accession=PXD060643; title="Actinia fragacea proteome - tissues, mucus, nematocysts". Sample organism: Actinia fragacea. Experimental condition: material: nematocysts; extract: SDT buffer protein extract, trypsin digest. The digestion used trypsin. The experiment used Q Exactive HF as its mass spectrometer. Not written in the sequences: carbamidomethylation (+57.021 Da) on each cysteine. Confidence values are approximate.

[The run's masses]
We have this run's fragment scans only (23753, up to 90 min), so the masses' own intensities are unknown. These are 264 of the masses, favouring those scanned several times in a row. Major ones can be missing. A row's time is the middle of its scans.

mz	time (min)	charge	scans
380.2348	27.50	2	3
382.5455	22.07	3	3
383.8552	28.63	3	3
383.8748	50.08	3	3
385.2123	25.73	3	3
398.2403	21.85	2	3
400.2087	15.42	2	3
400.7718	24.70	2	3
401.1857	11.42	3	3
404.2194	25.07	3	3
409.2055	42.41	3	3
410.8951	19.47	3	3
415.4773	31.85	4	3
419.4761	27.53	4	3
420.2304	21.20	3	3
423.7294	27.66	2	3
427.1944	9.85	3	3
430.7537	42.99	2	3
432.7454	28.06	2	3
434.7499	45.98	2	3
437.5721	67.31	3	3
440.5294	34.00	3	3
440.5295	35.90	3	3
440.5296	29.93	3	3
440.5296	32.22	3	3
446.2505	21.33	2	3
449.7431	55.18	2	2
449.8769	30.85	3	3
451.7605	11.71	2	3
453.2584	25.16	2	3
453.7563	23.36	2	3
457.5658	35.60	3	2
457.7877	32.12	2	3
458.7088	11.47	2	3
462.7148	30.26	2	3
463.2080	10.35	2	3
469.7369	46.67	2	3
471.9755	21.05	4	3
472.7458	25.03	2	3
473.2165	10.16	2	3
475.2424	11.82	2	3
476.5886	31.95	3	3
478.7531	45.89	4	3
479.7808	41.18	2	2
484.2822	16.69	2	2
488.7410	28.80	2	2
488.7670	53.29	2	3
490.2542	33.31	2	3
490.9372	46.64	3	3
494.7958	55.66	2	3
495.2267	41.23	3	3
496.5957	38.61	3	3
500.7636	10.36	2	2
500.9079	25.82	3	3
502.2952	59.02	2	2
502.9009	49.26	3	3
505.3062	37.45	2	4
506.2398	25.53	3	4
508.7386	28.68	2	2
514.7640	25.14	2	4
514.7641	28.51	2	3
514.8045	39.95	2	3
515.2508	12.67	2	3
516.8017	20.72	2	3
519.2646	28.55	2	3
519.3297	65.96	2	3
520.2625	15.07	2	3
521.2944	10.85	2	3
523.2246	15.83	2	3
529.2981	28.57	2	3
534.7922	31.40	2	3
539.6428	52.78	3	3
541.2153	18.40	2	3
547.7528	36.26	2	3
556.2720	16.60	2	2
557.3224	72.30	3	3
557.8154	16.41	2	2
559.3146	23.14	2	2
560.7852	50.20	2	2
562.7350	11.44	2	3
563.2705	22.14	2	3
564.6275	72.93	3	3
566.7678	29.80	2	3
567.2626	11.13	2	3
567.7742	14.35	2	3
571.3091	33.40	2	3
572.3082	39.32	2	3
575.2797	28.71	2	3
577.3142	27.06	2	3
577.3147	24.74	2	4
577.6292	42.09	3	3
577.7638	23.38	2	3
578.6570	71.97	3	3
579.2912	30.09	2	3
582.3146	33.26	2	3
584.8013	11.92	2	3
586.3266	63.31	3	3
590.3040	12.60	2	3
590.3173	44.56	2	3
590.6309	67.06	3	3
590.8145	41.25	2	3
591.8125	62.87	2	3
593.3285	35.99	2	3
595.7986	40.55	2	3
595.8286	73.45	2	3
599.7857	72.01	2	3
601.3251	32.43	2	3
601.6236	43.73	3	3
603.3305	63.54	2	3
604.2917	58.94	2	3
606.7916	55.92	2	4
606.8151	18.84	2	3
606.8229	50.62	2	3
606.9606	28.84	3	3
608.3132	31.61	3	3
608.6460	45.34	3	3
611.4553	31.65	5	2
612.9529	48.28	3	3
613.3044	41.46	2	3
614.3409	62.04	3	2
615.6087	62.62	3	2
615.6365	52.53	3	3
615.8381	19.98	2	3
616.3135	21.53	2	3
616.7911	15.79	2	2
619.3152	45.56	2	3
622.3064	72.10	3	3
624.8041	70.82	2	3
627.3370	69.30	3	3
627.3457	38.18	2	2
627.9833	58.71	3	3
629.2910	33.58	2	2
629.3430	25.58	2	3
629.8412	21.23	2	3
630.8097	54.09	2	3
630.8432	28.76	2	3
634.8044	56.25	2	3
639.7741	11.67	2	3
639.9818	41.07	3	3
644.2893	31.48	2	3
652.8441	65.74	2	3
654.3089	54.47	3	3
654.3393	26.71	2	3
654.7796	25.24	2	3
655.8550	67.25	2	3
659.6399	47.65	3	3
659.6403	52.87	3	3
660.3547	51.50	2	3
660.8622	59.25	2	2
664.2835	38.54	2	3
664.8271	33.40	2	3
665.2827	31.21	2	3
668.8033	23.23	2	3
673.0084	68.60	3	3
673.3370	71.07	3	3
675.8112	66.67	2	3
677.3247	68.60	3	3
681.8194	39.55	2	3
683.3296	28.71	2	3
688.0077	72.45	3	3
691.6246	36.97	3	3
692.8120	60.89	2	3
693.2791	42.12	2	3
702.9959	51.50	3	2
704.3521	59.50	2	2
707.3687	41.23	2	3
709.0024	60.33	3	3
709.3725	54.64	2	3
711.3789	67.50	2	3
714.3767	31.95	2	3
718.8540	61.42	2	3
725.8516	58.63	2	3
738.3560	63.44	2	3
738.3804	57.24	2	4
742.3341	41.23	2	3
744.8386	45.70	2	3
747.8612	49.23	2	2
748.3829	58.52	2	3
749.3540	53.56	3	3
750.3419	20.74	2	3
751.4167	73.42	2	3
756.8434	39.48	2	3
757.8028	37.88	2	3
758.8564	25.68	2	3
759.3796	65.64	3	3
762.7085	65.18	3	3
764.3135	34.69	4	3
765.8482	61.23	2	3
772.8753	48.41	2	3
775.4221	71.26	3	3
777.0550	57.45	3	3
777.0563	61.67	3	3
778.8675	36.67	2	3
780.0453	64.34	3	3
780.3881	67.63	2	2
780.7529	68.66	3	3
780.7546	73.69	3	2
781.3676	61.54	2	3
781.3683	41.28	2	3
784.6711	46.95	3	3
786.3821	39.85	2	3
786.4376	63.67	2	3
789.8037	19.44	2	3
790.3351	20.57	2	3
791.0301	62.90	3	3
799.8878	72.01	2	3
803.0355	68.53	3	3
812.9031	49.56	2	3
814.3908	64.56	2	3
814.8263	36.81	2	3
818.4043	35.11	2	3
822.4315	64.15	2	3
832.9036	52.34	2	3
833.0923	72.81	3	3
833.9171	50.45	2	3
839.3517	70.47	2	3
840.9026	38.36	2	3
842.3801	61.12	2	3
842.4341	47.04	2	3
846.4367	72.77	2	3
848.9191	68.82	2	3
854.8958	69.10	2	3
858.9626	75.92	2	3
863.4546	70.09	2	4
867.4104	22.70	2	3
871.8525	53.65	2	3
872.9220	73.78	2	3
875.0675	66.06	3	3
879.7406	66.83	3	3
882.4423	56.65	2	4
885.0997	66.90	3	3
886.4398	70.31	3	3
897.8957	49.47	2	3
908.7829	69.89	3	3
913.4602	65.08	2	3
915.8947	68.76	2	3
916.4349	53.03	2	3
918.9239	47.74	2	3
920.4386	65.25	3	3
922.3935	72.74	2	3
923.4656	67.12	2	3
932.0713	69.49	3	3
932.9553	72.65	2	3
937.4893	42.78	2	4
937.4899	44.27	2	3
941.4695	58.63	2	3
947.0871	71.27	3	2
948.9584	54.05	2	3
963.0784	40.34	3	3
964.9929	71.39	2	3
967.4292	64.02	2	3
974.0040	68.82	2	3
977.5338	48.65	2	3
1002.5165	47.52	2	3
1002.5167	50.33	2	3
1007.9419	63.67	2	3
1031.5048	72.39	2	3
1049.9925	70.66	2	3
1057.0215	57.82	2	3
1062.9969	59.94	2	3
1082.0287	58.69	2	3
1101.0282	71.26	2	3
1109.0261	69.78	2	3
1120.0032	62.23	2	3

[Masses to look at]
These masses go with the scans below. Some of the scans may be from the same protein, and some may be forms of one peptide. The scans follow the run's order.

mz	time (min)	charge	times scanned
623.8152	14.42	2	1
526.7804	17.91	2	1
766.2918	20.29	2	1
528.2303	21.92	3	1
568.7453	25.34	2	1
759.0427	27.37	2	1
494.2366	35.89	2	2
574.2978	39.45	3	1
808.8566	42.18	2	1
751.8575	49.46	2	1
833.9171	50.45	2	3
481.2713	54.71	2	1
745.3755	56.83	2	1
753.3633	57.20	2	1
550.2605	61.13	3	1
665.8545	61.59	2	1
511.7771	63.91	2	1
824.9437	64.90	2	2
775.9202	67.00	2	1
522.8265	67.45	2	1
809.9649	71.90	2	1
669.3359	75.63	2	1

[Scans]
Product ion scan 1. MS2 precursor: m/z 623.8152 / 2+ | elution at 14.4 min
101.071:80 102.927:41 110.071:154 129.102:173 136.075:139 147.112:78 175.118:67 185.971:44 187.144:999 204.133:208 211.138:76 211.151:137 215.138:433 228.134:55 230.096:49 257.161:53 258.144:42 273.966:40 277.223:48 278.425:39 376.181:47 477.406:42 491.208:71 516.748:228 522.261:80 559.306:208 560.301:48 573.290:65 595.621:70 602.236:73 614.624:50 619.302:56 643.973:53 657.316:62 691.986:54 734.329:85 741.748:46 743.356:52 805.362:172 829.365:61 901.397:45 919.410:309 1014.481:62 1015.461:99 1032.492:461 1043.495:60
Best hit: TILNADKDGDGK (secure)
Ion assignments: 147.112 y1 | 204.133 y2 | 376.181 y4 | 491.208 y5 | 619.302 y6 | 734.329 y7 | 805.362 y8 | 919.410 y9 | 1032.492 y10 | 516.748 y10 2+ | 573.290 y11 2+ | 215.138 b2 | 1043.495 b10 | 129.102 y1-H2O | 901.397 y9-H2O | 1014.481 y10-H2O | 1015.461 y10-NH3 | 187.144 a2 | 228.134 int(LN)

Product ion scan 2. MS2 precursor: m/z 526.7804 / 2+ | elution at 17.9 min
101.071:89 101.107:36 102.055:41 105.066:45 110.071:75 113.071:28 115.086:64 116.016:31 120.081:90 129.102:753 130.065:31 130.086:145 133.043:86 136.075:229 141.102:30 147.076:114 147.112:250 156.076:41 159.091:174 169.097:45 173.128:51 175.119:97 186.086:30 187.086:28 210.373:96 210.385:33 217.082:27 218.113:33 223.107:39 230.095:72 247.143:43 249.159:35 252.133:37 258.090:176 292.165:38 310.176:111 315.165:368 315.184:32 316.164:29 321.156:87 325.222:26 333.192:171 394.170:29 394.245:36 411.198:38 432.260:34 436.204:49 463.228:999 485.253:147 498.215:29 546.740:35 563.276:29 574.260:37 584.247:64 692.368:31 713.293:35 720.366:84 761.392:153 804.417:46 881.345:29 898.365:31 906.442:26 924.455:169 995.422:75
Best hit: KYGNASVWK (secure)
Ion assignments: 147.112 y1 | 333.192 y2 | 432.260 y3 | 761.392 y7 | 924.455 y8 | 292.165 b2 | 463.228 b4 | 720.366 b7 | 906.442 b8 | 129.102 y1-H2O | 130.086 y1-NH3 | 316.164 y2-NH3 | 101.107 a1 | 692.368 a7 | 186.086 int(NA) | 136.075 Imm-Y | 159.091 Imm-W

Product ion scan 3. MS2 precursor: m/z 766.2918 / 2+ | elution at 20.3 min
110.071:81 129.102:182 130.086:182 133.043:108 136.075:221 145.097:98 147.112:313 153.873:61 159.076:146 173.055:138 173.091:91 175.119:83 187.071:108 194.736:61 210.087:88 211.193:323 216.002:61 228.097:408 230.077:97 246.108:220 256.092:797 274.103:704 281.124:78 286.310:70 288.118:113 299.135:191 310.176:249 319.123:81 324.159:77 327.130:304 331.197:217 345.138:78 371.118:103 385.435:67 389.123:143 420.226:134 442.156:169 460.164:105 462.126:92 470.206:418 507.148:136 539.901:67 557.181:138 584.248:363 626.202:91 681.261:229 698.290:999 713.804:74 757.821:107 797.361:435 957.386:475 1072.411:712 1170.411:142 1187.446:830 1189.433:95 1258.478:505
Best hit: DGTADDCVNNCYK (secure)
Ion assignments: 147.112 y1 | 310.176 y2 | 470.206 y3 | 584.248 y4 | 698.290 y5 | 797.361 y6 | 957.386 y7 | 1072.411 y8 | 1187.446 y9 | 1258.478 y10 | 173.055 b2 | 274.103 b3 | 345.138 b4 | 460.164 b5 | 129.102 y1-H2O | 130.086 y1-NH3 | 681.261 y5-NH3 | 1170.411 y9-NH3 | 256.092 b3-H2O | 327.130 b4-H2O | 442.156 b5-H2O | 557.181 b6-H2O | 246.108 a3 | 145.097 int(TA-CO) | 159.076 int(GT) | 173.091 int(TA) | 187.071 int(AD) | 288.118 int(TAD) | 389.123 int(NNC) | 462.126 int(ADDC) | 133.043 Imm-C(cam) | 136.075 Imm-Y

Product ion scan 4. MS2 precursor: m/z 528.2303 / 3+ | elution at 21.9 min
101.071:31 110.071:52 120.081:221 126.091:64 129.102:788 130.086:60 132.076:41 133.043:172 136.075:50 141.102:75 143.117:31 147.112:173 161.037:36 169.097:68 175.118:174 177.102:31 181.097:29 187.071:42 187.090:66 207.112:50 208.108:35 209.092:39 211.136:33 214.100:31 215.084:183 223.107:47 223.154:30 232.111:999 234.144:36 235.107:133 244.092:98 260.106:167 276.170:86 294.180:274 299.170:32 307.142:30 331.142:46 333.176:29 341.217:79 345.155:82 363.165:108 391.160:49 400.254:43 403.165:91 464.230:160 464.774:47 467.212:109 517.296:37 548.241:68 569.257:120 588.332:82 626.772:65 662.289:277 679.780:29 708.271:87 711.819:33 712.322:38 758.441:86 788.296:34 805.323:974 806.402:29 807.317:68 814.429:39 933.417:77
Best hit: CVADGFKPCGNSDR (secure)
Ion assignments: 175.118 y1 | 548.241 y5 | 708.271 y6 | 805.323 y7 | 403.165 y7 2+ | 933.417 y8 | 467.212 y8 2+ | 569.257 y10 2+ | 626.772 y11 2+ | 662.289 y12 2+ | 711.819 y13 2+ | 260.106 b2 | 331.142 b3 | 788.296 y7-NH3 | 133.043 a1 | 232.111 a2 | 187.071 int(AD) | 244.092 int(ADG) | 276.170 int(FK) | 391.160 int(ADGF) | 120.081 Imm-F | 712.322 y13 2+ isotope

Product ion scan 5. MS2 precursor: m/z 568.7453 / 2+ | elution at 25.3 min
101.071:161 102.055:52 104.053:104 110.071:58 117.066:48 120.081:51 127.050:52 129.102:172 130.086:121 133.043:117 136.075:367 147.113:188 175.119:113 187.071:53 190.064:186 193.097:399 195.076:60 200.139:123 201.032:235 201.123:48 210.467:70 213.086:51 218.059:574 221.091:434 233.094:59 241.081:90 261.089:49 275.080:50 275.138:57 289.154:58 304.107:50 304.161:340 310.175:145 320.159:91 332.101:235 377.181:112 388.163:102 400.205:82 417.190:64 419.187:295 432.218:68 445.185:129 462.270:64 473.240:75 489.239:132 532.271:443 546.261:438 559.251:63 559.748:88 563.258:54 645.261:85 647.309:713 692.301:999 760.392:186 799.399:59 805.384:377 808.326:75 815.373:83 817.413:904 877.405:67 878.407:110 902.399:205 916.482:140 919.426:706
Best hit: GCNLCIDRE (secure)
Ion assignments: 304.161 y2 | 419.187 y3 | 532.271 y4 | 692.301 y5 | 805.384 y6 | 919.426 y7 | 218.059 b2 | 332.101 b3 | 445.185 b4 | 902.399 y7-NH3 | 190.064 a2 | 304.107 a3 | 417.190 a4 | 388.163 int(CNL) | 102.055 Imm-E | 133.043 Imm-C(cam)

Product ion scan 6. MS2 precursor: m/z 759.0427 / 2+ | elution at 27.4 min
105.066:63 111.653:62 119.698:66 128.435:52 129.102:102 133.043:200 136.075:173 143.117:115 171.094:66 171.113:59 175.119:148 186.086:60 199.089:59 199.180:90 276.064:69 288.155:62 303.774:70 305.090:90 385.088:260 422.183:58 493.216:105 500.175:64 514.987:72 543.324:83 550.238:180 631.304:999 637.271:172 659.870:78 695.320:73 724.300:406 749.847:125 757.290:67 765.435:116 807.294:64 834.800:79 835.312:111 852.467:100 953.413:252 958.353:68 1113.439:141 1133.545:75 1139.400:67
Best hit: no peptide assigned

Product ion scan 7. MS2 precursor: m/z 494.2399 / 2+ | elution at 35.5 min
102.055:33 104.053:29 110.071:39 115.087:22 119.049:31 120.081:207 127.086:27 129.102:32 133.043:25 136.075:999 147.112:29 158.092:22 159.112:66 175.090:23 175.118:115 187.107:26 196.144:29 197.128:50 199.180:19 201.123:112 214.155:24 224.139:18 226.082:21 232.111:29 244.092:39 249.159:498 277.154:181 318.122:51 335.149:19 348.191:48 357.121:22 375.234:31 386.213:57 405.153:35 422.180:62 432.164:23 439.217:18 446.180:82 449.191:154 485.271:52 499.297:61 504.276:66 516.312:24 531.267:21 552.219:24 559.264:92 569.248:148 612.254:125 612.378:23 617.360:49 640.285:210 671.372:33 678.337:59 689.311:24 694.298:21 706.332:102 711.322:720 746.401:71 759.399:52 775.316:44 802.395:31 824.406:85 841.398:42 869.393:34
Best hit: YLAAFSCR (secure)
Ion assignments: 175.118 y1 | 335.149 y2 | 422.180 y3 | 569.248 y4 | 640.285 y5 | 711.322 y6 | 824.406 y7 | 277.154 b2 | 348.191 b3 | 158.092 y1-NH3 | 318.122 y2-NH3 | 405.153 y3-NH3 | 552.219 y4-NH3 | 694.298 y6-NH3 | 249.159 a2 | 120.081 Imm-F | 133.043 Imm-C(cam) | 136.075 Imm-Y

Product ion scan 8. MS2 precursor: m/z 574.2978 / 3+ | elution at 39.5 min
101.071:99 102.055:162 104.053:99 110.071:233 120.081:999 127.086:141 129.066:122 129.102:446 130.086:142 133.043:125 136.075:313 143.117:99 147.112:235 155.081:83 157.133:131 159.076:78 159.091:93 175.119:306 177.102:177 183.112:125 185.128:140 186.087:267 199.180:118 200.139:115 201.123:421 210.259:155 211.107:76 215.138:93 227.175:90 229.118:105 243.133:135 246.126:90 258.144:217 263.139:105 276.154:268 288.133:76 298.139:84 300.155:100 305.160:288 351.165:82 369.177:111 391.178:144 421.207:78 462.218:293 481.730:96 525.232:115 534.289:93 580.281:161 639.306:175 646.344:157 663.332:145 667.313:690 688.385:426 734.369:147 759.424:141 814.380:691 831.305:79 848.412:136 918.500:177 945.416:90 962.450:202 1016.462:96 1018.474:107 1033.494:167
Best hit: KYELEANNAILADEK (secure)
Ion assignments: 147.112 y1 | 276.154 y2 | 391.178 y3 | 462.218 y4 | 688.385 y6 | 759.424 y7 | 421.207 b3 | 211.107 b3 2+ | 534.289 b4 | 663.332 b5 | 734.369 b6 | 848.412 b7 | 962.450 b8 | 481.730 b8 2+ | 1033.494 b9 | 129.102 y1-H2O | 130.086 y1-NH3 | 258.144 y2-H2O | 1016.462 b9-NH3 | 300.155 int(LAD) | 102.055 Imm-E | 136.075 Imm-Y

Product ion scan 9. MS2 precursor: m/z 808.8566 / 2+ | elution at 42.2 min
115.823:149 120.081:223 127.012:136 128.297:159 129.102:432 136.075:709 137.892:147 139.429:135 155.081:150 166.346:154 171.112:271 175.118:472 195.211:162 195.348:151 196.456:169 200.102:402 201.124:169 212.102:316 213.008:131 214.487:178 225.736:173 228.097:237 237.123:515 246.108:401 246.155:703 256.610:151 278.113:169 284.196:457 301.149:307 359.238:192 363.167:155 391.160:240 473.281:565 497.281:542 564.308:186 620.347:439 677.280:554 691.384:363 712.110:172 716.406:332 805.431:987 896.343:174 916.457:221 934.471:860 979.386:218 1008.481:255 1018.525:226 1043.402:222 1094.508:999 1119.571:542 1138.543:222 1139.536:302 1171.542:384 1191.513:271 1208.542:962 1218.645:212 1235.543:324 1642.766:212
Best hit: SGTYNCENAFNIAR (secure)
Ion assignments: 175.118 y1 | 246.155 y2 | 359.238 y3 | 473.281 y4 | 620.347 y5 | 691.384 y6 | 805.431 y7 | 934.471 y8 | 1094.508 y9 | 1208.542 y10 | 246.108 b3 | 916.457 y8-H2O | 1191.513 y10-NH3 | 228.097 b3-H2O | 391.160 b4-H2O | 278.113 int(YN) | 120.081 Imm-F | 136.075 Imm-Y

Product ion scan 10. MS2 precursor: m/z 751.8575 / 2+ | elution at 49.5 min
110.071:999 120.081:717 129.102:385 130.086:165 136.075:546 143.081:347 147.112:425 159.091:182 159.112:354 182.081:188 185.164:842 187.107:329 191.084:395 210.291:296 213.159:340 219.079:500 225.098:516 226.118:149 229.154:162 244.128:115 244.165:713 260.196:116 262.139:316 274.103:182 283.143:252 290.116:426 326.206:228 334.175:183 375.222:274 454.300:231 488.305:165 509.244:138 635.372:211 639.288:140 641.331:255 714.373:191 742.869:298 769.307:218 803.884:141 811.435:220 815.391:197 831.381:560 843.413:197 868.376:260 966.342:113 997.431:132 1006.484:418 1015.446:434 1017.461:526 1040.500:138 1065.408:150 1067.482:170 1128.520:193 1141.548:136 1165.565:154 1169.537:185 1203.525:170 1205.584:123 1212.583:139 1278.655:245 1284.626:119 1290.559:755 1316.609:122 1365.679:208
Best hit: SMAATNDGISYMIK at M+1 (secure)
Ion assignments: 147.112 y1 | 260.196 y2 | 641.331 y5 | 811.435 y7 | 1040.500 y9 | 1141.548 y10 | 1212.583 y11 | 219.079 b2 | 290.116 b3 | 129.102 y1-H2O | 130.086 y1-NH3 | 191.084 a2 | 136.075 Imm-Y

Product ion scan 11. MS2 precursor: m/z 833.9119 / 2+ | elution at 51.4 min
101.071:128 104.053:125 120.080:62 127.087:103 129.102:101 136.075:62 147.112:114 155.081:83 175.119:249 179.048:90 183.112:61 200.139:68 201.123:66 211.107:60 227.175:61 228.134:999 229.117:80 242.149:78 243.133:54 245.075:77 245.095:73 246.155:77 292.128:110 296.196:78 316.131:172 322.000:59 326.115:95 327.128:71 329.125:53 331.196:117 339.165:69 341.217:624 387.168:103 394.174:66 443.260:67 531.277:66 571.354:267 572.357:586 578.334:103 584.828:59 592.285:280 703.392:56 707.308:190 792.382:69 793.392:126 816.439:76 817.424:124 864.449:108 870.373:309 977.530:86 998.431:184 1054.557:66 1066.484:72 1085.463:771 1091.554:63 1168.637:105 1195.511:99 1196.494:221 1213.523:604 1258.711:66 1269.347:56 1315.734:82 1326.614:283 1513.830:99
Best hit: LNLLQSQYDSCVAR (secure)
Ion assignments: 175.119 y1 | 246.155 y2 | 592.285 y5 | 707.308 y6 | 870.373 y7 | 998.431 y8 | 1085.463 y9 | 1213.523 y10 | 1326.614 y11 | 228.134 b2 | 341.217 b3 | 1195.511 y10-H2O | 1196.494 y10-NH3 | 211.107 b2-NH3 | 200.139 a2 | 227.175 int(LL) | 242.149 int(LQ) | 292.128 int(QY) | 101.071 Imm-Q | 136.075 Imm-Y
Looks chimeric with: GPPTGPALIYQPTTVR, charge 2, m/z 834.46; its peaks: 155.081 b2 | 864.449 y7 | 1258.711 y11 | 1315.734 y12 | 1513.830 y14

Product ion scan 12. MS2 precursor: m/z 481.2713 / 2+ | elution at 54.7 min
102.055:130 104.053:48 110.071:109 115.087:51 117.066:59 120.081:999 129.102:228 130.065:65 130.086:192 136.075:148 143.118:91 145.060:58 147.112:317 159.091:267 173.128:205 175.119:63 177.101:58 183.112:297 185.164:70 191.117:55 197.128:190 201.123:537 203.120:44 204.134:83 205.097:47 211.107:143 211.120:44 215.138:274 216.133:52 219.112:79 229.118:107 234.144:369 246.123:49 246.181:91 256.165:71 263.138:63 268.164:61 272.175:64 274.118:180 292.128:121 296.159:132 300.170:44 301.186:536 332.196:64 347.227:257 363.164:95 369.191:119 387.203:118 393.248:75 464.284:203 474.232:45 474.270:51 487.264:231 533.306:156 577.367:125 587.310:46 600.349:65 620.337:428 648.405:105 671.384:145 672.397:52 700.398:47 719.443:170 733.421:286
Best hit: EVLSWLSK (secure)
Ion assignments: 147.112 y1 | 234.144 y2 | 347.227 y3 | 533.306 y4 | 620.337 y5 | 733.421 y6 | 229.118 b2 | 129.102 y1-H2O | 130.086 y1-NH3 | 216.133 y2-H2O | 211.107 b2-H2O | 102.055 a1 | 201.123 a2 | 369.191 int(LSW-H2O) | 387.203 int(LSW) | 474.232 int(SWLS) | 159.091 Imm-W
Looks chimeric with: SGFAIWPGK, charge 2, m/z 481.76; its peaks: 145.060 b2 | 204.134 y2 | 292.128 b3 | 301.186 y3 | 363.164 b4 | 487.264 y4 | 600.349 y5 | 671.384 y6

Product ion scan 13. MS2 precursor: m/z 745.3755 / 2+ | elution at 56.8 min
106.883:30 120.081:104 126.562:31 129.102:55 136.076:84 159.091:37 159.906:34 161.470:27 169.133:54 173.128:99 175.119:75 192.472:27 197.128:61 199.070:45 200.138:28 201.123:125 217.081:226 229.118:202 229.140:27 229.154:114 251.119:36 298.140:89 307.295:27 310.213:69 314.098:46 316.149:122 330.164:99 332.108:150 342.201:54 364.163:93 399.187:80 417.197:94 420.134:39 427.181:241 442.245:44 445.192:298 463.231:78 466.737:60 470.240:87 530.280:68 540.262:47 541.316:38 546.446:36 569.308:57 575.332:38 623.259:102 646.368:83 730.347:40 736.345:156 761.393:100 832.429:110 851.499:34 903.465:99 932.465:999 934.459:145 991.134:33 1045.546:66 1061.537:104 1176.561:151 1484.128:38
Best hit: LDSEIPVICVCGK (secure)
Ion assignments: 364.163 y3 | 463.231 y4 | 623.259 y5 | 736.345 y6 | 932.465 y8 | 466.737 y8 2+ | 1045.546 y9 | 229.118 b2 | 316.149 b3 | 445.192 b4 | 129.102 y1-H2O | 298.140 b3-H2O | 427.181 b4-H2O | 540.262 b5-H2O | 201.123 a2 | 417.197 a4 | 169.133 int(PV-CO) | 197.128 int(PV) | 199.070 int(SE-H2O) | 217.081 int(SE) | 310.213 int(IPV) | 314.098 int(DSE-H2O) | 330.164 int(SEI) | 332.108 int(DSE) | 420.134 int(CVC) | 470.240 int(PVIC) | 569.308 int(PVICV)

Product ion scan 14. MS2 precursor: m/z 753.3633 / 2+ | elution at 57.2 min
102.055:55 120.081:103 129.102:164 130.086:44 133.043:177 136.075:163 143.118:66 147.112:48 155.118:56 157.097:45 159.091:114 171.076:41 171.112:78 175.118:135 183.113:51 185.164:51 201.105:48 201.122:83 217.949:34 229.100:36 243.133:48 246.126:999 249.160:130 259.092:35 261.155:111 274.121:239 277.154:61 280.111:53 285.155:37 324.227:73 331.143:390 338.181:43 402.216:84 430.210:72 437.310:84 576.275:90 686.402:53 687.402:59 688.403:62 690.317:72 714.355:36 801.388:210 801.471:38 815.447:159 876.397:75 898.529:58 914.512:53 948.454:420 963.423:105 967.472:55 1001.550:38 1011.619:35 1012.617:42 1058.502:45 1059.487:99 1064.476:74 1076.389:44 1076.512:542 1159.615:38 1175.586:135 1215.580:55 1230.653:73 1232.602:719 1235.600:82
Best hit: CIGVQFSNYVYR (secure)
Ion assignments: 175.118 y1 | 338.181 y2 | 714.355 y5 | 801.388 y6 | 948.454 y7 | 1076.512 y8 | 1175.586 y9 | 1232.602 y10 | 274.121 b2 | 331.143 b3 | 430.210 b4 | 1058.502 y8-H2O | 1059.487 y8-NH3 | 1215.580 y10-NH3 | 133.043 a1 | 246.126 a2 | 402.216 a4 | 129.102 int(GV-CO) | 143.118 int(IG-CO) | 157.097 int(GV) | 171.112 int(IG) | 285.155 int(GVQ) | 120.081 Imm-F | 136.075 Imm-Y

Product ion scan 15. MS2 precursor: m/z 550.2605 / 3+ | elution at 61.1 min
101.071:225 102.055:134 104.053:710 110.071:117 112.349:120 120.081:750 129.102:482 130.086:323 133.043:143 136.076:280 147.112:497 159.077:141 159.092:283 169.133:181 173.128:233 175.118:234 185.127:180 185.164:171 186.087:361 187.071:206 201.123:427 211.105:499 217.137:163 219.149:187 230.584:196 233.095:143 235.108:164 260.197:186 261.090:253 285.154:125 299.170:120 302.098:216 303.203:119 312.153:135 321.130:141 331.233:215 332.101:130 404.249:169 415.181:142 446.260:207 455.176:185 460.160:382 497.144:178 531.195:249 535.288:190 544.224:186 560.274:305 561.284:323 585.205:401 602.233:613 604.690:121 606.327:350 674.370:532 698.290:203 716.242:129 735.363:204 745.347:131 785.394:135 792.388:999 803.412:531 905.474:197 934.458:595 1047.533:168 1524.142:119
Best hit: CGNQAAIMELDDALK (secure)
Ion assignments: 147.112 y1 | 260.197 y2 | 331.233 y3 | 446.260 y4 | 561.284 y5 | 674.370 y6 | 803.412 y7 | 934.458 y8 | 1047.533 y9 | 332.101 b3 | 460.160 b4 | 531.195 b5 | 602.233 b6 | 129.102 y1-H2O | 130.086 y1-NH3 | 585.205 b6-NH3 | 698.290 b7-NH3 | 133.043 a1 | 302.098 int(DDA) | 415.181 int(LDDA) | 101.071 Imm-Q | 102.055 Imm-E | 104.053 Imm-M
Looks chimeric with: LSEMVGQLGEAMTGVK, charge 3, m/z 550.61; its peaks: 201.123 b2 | 303.203 y3 | 404.249 y4 | 535.288 y5 | 560.274 b5 | 606.327 y6 | 792.388 y8 | 905.474 y9

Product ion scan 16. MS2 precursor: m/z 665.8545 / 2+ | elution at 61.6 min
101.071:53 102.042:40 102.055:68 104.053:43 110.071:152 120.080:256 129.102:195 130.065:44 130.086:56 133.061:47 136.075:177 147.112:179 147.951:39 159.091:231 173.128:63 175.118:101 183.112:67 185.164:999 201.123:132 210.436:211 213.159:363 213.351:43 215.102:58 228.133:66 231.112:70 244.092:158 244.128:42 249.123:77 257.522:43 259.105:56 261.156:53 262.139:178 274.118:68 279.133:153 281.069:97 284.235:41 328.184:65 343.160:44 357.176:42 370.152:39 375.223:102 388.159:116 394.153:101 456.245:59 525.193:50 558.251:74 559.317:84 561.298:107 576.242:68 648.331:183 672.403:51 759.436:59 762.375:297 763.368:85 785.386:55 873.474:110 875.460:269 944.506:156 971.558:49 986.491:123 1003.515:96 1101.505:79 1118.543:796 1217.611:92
Best hit: LVDQLNSWLDK (secure)
Ion assignments: 147.112 y1 | 262.139 y2 | 375.223 y3 | 561.298 y4 | 648.331 y5 | 762.375 y6 | 875.460 y7 | 1003.515 y8 | 1118.543 y9 | 1217.611 y10 | 213.159 b2 | 328.184 b3 | 456.245 b4 | 129.102 y1-H2O | 130.086 y1-NH3 | 244.128 y2-H2O | 986.491 y8-NH3 | 1101.505 y9-NH3 | 185.164 a2 | 215.102 int(VD) | 228.133 int(LN) | 244.092 int(DQ) | 274.118 int(SW) | 343.160 int(VDQ) | 357.176 int(DQL) | 370.152 int(NSW-H2O) | 388.159 int(NSW) | 101.071 Imm-Q | 159.091 Imm-W

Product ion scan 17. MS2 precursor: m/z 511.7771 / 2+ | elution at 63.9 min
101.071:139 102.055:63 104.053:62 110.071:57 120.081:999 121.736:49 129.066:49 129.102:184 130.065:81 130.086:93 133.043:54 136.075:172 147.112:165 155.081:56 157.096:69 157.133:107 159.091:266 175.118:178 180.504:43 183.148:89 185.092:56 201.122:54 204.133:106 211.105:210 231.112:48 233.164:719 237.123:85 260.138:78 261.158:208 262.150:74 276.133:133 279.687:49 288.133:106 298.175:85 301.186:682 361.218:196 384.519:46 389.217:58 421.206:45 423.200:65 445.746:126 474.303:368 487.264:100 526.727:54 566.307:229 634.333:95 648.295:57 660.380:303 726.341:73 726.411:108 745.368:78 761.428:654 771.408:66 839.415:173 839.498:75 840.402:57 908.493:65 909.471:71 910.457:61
Best hit: IFQFWPGK (secure)
Ion assignments: 147.112 y1 | 204.133 y2 | 301.186 y3 | 487.264 y4 | 634.333 y5 | 261.158 b2 | 389.217 b3 | 129.102 y1-H2O | 130.086 y1-NH3 | 745.368 y6-NH3 | 233.164 a2 | 361.218 a3 | 155.081 int(PG) | 276.133 int(FQ) | 423.200 int(FQF) | 101.071 Imm-Q | 120.081 Imm-F | 159.091 Imm-W

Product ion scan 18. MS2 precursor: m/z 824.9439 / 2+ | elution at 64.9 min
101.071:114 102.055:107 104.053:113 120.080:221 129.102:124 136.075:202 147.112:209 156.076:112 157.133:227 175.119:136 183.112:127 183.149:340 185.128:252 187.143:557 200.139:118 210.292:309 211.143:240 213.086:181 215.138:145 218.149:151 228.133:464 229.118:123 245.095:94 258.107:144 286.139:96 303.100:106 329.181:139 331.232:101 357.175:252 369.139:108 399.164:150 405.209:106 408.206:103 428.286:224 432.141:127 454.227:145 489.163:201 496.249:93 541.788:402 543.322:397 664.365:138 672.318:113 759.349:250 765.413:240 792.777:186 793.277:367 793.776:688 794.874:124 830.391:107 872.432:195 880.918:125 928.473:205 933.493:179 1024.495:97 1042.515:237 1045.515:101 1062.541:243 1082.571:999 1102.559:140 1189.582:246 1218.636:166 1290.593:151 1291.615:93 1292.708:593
Best hit: AGVEPLPLLSTYSSSK (secure)
Ion assignments: 147.112 y1 | 408.206 y4 | 672.318 y6 | 759.349 y7 | 872.432 y8 | 1082.571 y10 | 541.788 y10 2+ | 1292.708 y12 | 228.133 b3 | 357.175 b4 | 454.227 b5 | 664.365 b7 | 129.102 y1-H2O | 101.071 a2 | 200.139 a3 | 329.181 a4 | 286.139 int(GVE) | 102.055 Imm-E | 136.075 Imm-Y

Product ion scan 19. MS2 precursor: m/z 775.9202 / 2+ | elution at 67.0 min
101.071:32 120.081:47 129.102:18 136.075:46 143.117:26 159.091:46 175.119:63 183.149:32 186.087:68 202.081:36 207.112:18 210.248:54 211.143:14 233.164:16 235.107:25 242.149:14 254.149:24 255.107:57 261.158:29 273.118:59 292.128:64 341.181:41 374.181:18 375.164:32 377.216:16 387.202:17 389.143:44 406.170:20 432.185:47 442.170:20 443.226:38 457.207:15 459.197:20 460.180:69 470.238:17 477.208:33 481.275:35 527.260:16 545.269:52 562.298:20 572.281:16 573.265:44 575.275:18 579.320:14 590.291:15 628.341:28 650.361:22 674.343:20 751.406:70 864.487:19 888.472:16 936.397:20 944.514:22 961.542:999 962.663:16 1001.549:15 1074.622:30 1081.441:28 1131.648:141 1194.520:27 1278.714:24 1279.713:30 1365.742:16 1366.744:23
Best hit: ANSGFLQVVFGLLW (outside chance)
Ion assignments: 961.542 y8 | 1074.622 y9 | 1278.714 y11 | 1365.742 y12 | 186.087 b2 | 273.118 b3 | 477.208 b5 | 590.291 b6 | 944.514 y8-NH3 | 255.107 b3-H2O | 459.197 b5-H2O | 460.180 b5-NH3 | 572.281 b6-H2O | 573.265 b6-NH3 | 562.298 a6 | 202.081 int(NS) | 233.164 int(FL-CO) | 242.149 int(LQ) | 261.158 int(FL) | 292.128 int(SGF) | 406.170 int(NSGF) | 101.071 Imm-Q | 120.081 Imm-F | 159.091 Imm-W | 1279.713 y11 isotope | 1366.744 y12 isotope

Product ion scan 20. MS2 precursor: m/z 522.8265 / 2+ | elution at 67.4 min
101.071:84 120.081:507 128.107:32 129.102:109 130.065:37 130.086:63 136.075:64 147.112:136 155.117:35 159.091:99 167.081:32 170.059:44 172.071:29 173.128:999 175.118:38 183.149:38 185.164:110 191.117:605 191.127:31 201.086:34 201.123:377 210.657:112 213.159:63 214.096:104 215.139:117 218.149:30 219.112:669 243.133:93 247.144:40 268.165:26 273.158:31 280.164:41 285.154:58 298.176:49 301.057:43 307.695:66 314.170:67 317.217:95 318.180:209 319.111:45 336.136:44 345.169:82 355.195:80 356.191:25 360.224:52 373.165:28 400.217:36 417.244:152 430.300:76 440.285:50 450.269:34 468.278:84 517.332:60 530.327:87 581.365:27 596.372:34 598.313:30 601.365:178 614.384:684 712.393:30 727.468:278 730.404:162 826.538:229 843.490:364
Best hit: AFVLPSLGIK (secure)
Ion assignments: 147.112 y1 | 317.217 y3 | 430.300 y4 | 517.332 y5 | 614.384 y6 | 307.695 y6 2+ | 727.468 y7 | 826.538 y8 | 219.112 b2 | 318.180 b3 | 129.102 y1-H2O | 130.086 y1-NH3 | 596.372 y6-H2O | 191.117 a2 | 185.164 int(VL-CO) | 213.159 int(VL) | 247.144 int(FV) | 280.164 int(LPS-H2O) | 298.176 int(LPS) | 355.195 int(PSLG) | 468.278 int(PSLGI) | 120.081 Imm-F
Looks chimeric with: TVLEALGNVK, charge 2, m/z 522.31; its peaks: 201.123 b2 | 360.224 y3 | 417.244 y4 | 530.327 y5 | 601.365 y6 | 730.404 y7 | 843.490 y8

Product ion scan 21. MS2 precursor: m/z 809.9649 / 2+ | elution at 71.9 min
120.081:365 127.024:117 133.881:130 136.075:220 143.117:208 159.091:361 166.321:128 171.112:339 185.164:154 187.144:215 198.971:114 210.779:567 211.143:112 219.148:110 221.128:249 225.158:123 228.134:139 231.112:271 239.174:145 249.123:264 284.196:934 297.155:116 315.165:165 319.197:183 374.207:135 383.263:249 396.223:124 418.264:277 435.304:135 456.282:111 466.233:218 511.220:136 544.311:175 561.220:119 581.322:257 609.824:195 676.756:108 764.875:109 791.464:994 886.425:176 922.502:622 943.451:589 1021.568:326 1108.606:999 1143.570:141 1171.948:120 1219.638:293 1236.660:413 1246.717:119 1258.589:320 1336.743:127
Best hit: GIIVQSVMPLYVATK (secure)
Ion assignments: 319.197 y3 | 418.264 y4 | 581.322 y5 | 791.464 y7 | 922.502 y8 | 1021.568 y9 | 1108.606 y10 | 1236.660 y11 | 171.112 b2 | 284.196 b3 | 383.263 b4 | 1219.638 y11-NH3 | 609.824 y11-H2O 2+ | 143.117 a2 | 211.143 int(PL) | 228.134 int(VQ) | 297.155 int(VQS-H2O) | 315.165 int(VQS) | 374.207 int(PLY) | 544.311 int(PLYVA) | 136.075 Imm-Y
Looks chimeric with: FTLDSLGSGLYTSMK, charge 2, m/z 810.40; its peaks: 249.123 b2 | 466.233 y4 | 886.425 y8 | 943.451 y9 | 1143.570 y11 | 1258.589 y12

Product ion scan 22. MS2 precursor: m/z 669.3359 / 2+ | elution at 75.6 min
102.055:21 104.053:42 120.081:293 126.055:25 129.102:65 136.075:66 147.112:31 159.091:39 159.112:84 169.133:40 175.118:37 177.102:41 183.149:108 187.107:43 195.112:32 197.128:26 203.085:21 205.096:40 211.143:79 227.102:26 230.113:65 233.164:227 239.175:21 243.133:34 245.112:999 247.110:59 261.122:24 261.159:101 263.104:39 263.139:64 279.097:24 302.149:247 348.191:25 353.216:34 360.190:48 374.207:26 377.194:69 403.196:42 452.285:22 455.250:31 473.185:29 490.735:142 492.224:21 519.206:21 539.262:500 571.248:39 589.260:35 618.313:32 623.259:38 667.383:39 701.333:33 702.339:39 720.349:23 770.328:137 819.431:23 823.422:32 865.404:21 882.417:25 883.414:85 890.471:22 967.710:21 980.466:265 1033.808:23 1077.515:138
Best hit: FLPPIFMDAMR (probable)
Ion assignments: 175.118 y1 | 377.194 y3 | 492.224 y4 | 623.259 y5 | 770.328 y6 | 883.414 y7 | 980.466 y8 | 490.735 y8 2+ | 1077.515 y9 | 539.262 y9 2+ | 261.159 b2 | 865.404 y7-H2O | 233.164 a2 | 183.149 int(LP-CO) | 195.112 int(PP) | 203.085 int(AM) | 211.143 int(LP) | 701.333 int(PPIFMD) | 104.053 Imm-M | 120.081 Imm-F

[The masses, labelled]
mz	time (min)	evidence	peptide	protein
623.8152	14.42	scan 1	TILNADKDGDGK	Calcineurin subunit B type 1 (A0A6P8HR40)
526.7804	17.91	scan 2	KYGNASVWK	Serine/threonine-protein phosphatase (A0A6P8J538)
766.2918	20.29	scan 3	DGTADDCVNNCYK	Uncharacterized protein LOC116288606 (A0A6P8H717)
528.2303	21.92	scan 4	CVADGFKPCGNSDR	Uncharacterized protein LOC116288606 (A0A6P8H717)
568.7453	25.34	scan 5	GCNLCIDRE	Uncharacterized protein ZK643.6-like (A0A6P8I9R6)
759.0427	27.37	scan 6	not assigned	-
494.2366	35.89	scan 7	YLAAFSCR	Uncharacterized protein LOC116288606 (A0A6P8H717)
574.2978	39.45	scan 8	KYELEANNAILADEK	Adenosine kinase (A0A6P8IBL1)
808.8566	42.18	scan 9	SGTYNCENAFNIAR	Dystrophin-like (A0A6P8HTY3)
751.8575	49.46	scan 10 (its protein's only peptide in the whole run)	SMAATNDGISYMIK at M+1	DnaJ homolog subfamily C member 13-like (A0A6P8IXI7) (rests on one peptide)
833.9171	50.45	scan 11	LNLLQSQYDSCVAR	Nucleoprotein TPR-like isoform X1 (A0A6P8J3F4)
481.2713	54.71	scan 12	EVLSWLSK	Dystrophin-like (A0A6P8HTY3)
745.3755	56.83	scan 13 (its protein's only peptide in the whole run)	LDSEIPVICVCGK	Serine/threonine-protein phosphatase CPPED1-like (A0A6P8HVP6) (rests on one peptide)
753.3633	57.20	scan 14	CIGVQFSNYVYR	Uncharacterized protein LOC116288606 (A0A6P8H717)
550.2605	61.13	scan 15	CGNQAAIMELDDALK	Serine/threonine-protein phosphatase (A0A6P8J538)
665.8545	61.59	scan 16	LVDQLNSWLDK	Dystrophin-like (A0A6P8HTY3)
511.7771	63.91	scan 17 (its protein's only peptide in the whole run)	IFQFWPGK	Uncharacterized protein LOC116305486 (A0A6P8IZV4) (rests on one peptide)
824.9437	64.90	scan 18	AGVEPLPLLSTYSSSK	Very-long-chain 3-oxoacyl-CoA reductase-B-like (A0A6P8I5V7)
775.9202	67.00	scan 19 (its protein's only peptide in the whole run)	ANSGFLQVVFGLLW (only a guess)	receptor protein-tyrosine kinase (A0A6P8IBQ2), if the peptide is right (rests on one peptide)
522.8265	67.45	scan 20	AFVLPSLGIK	Very-long-chain 3-oxoacyl-CoA reductase-B-like (A0A6P8I5V7)
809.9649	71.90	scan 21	GIIVQSVMPLYVATK	Very-long-chain 3-oxoacyl-CoA reductase-B-like (A0A6P8I5V7)
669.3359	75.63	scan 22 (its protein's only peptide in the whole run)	FLPPIFMDAMR	DnaJ homolog subfamily C member 13-like (A0A6P8IXI7) (rests on one peptide)

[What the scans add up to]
- Scans 2 and 15: 2 peptides of Serine/threonine-protein phosphatase (LOC116308487, A0A6P8J538, Actinia tenebrosa). These scans cover residues 137-145 and 270-284 of its 310 residues.
- Scans 3, 4, 7 and 14: 4 peptides of Uncharacterized protein LOC116288606 (LOC116288606, A0A6P8H717, Actinia tenebrosa). These scans cover residues 77-84, 124-137, 246-258 and 266-277 of its 412 residues.
- Scans 9, 12 and 16: 3 peptides of Dystrophin-like (LOC116295253, A0A6P8HTY3, Actinia tenebrosa). These scans cover residues 200-213, 400-407 and 1701-1711 of its 3862 residues.
- Scans 10 and 22: 2 peptides of DnaJ homolog subfamily C member 13-like (LOC116306198, A0A6P8IXI7, Actinia tenebrosa). These scans cover residues 170-180 and 356-369 of its 514 residues.
- Scans 18, 20 and 21: 3 peptides of Very-long-chain 3-oxoacyl-CoA reductase-B-like (LOC116298883, A0A6P8I5V7, Actinia tenebrosa). These scans cover residues 32-41, 187-202 and 220-234 of its 312 residues.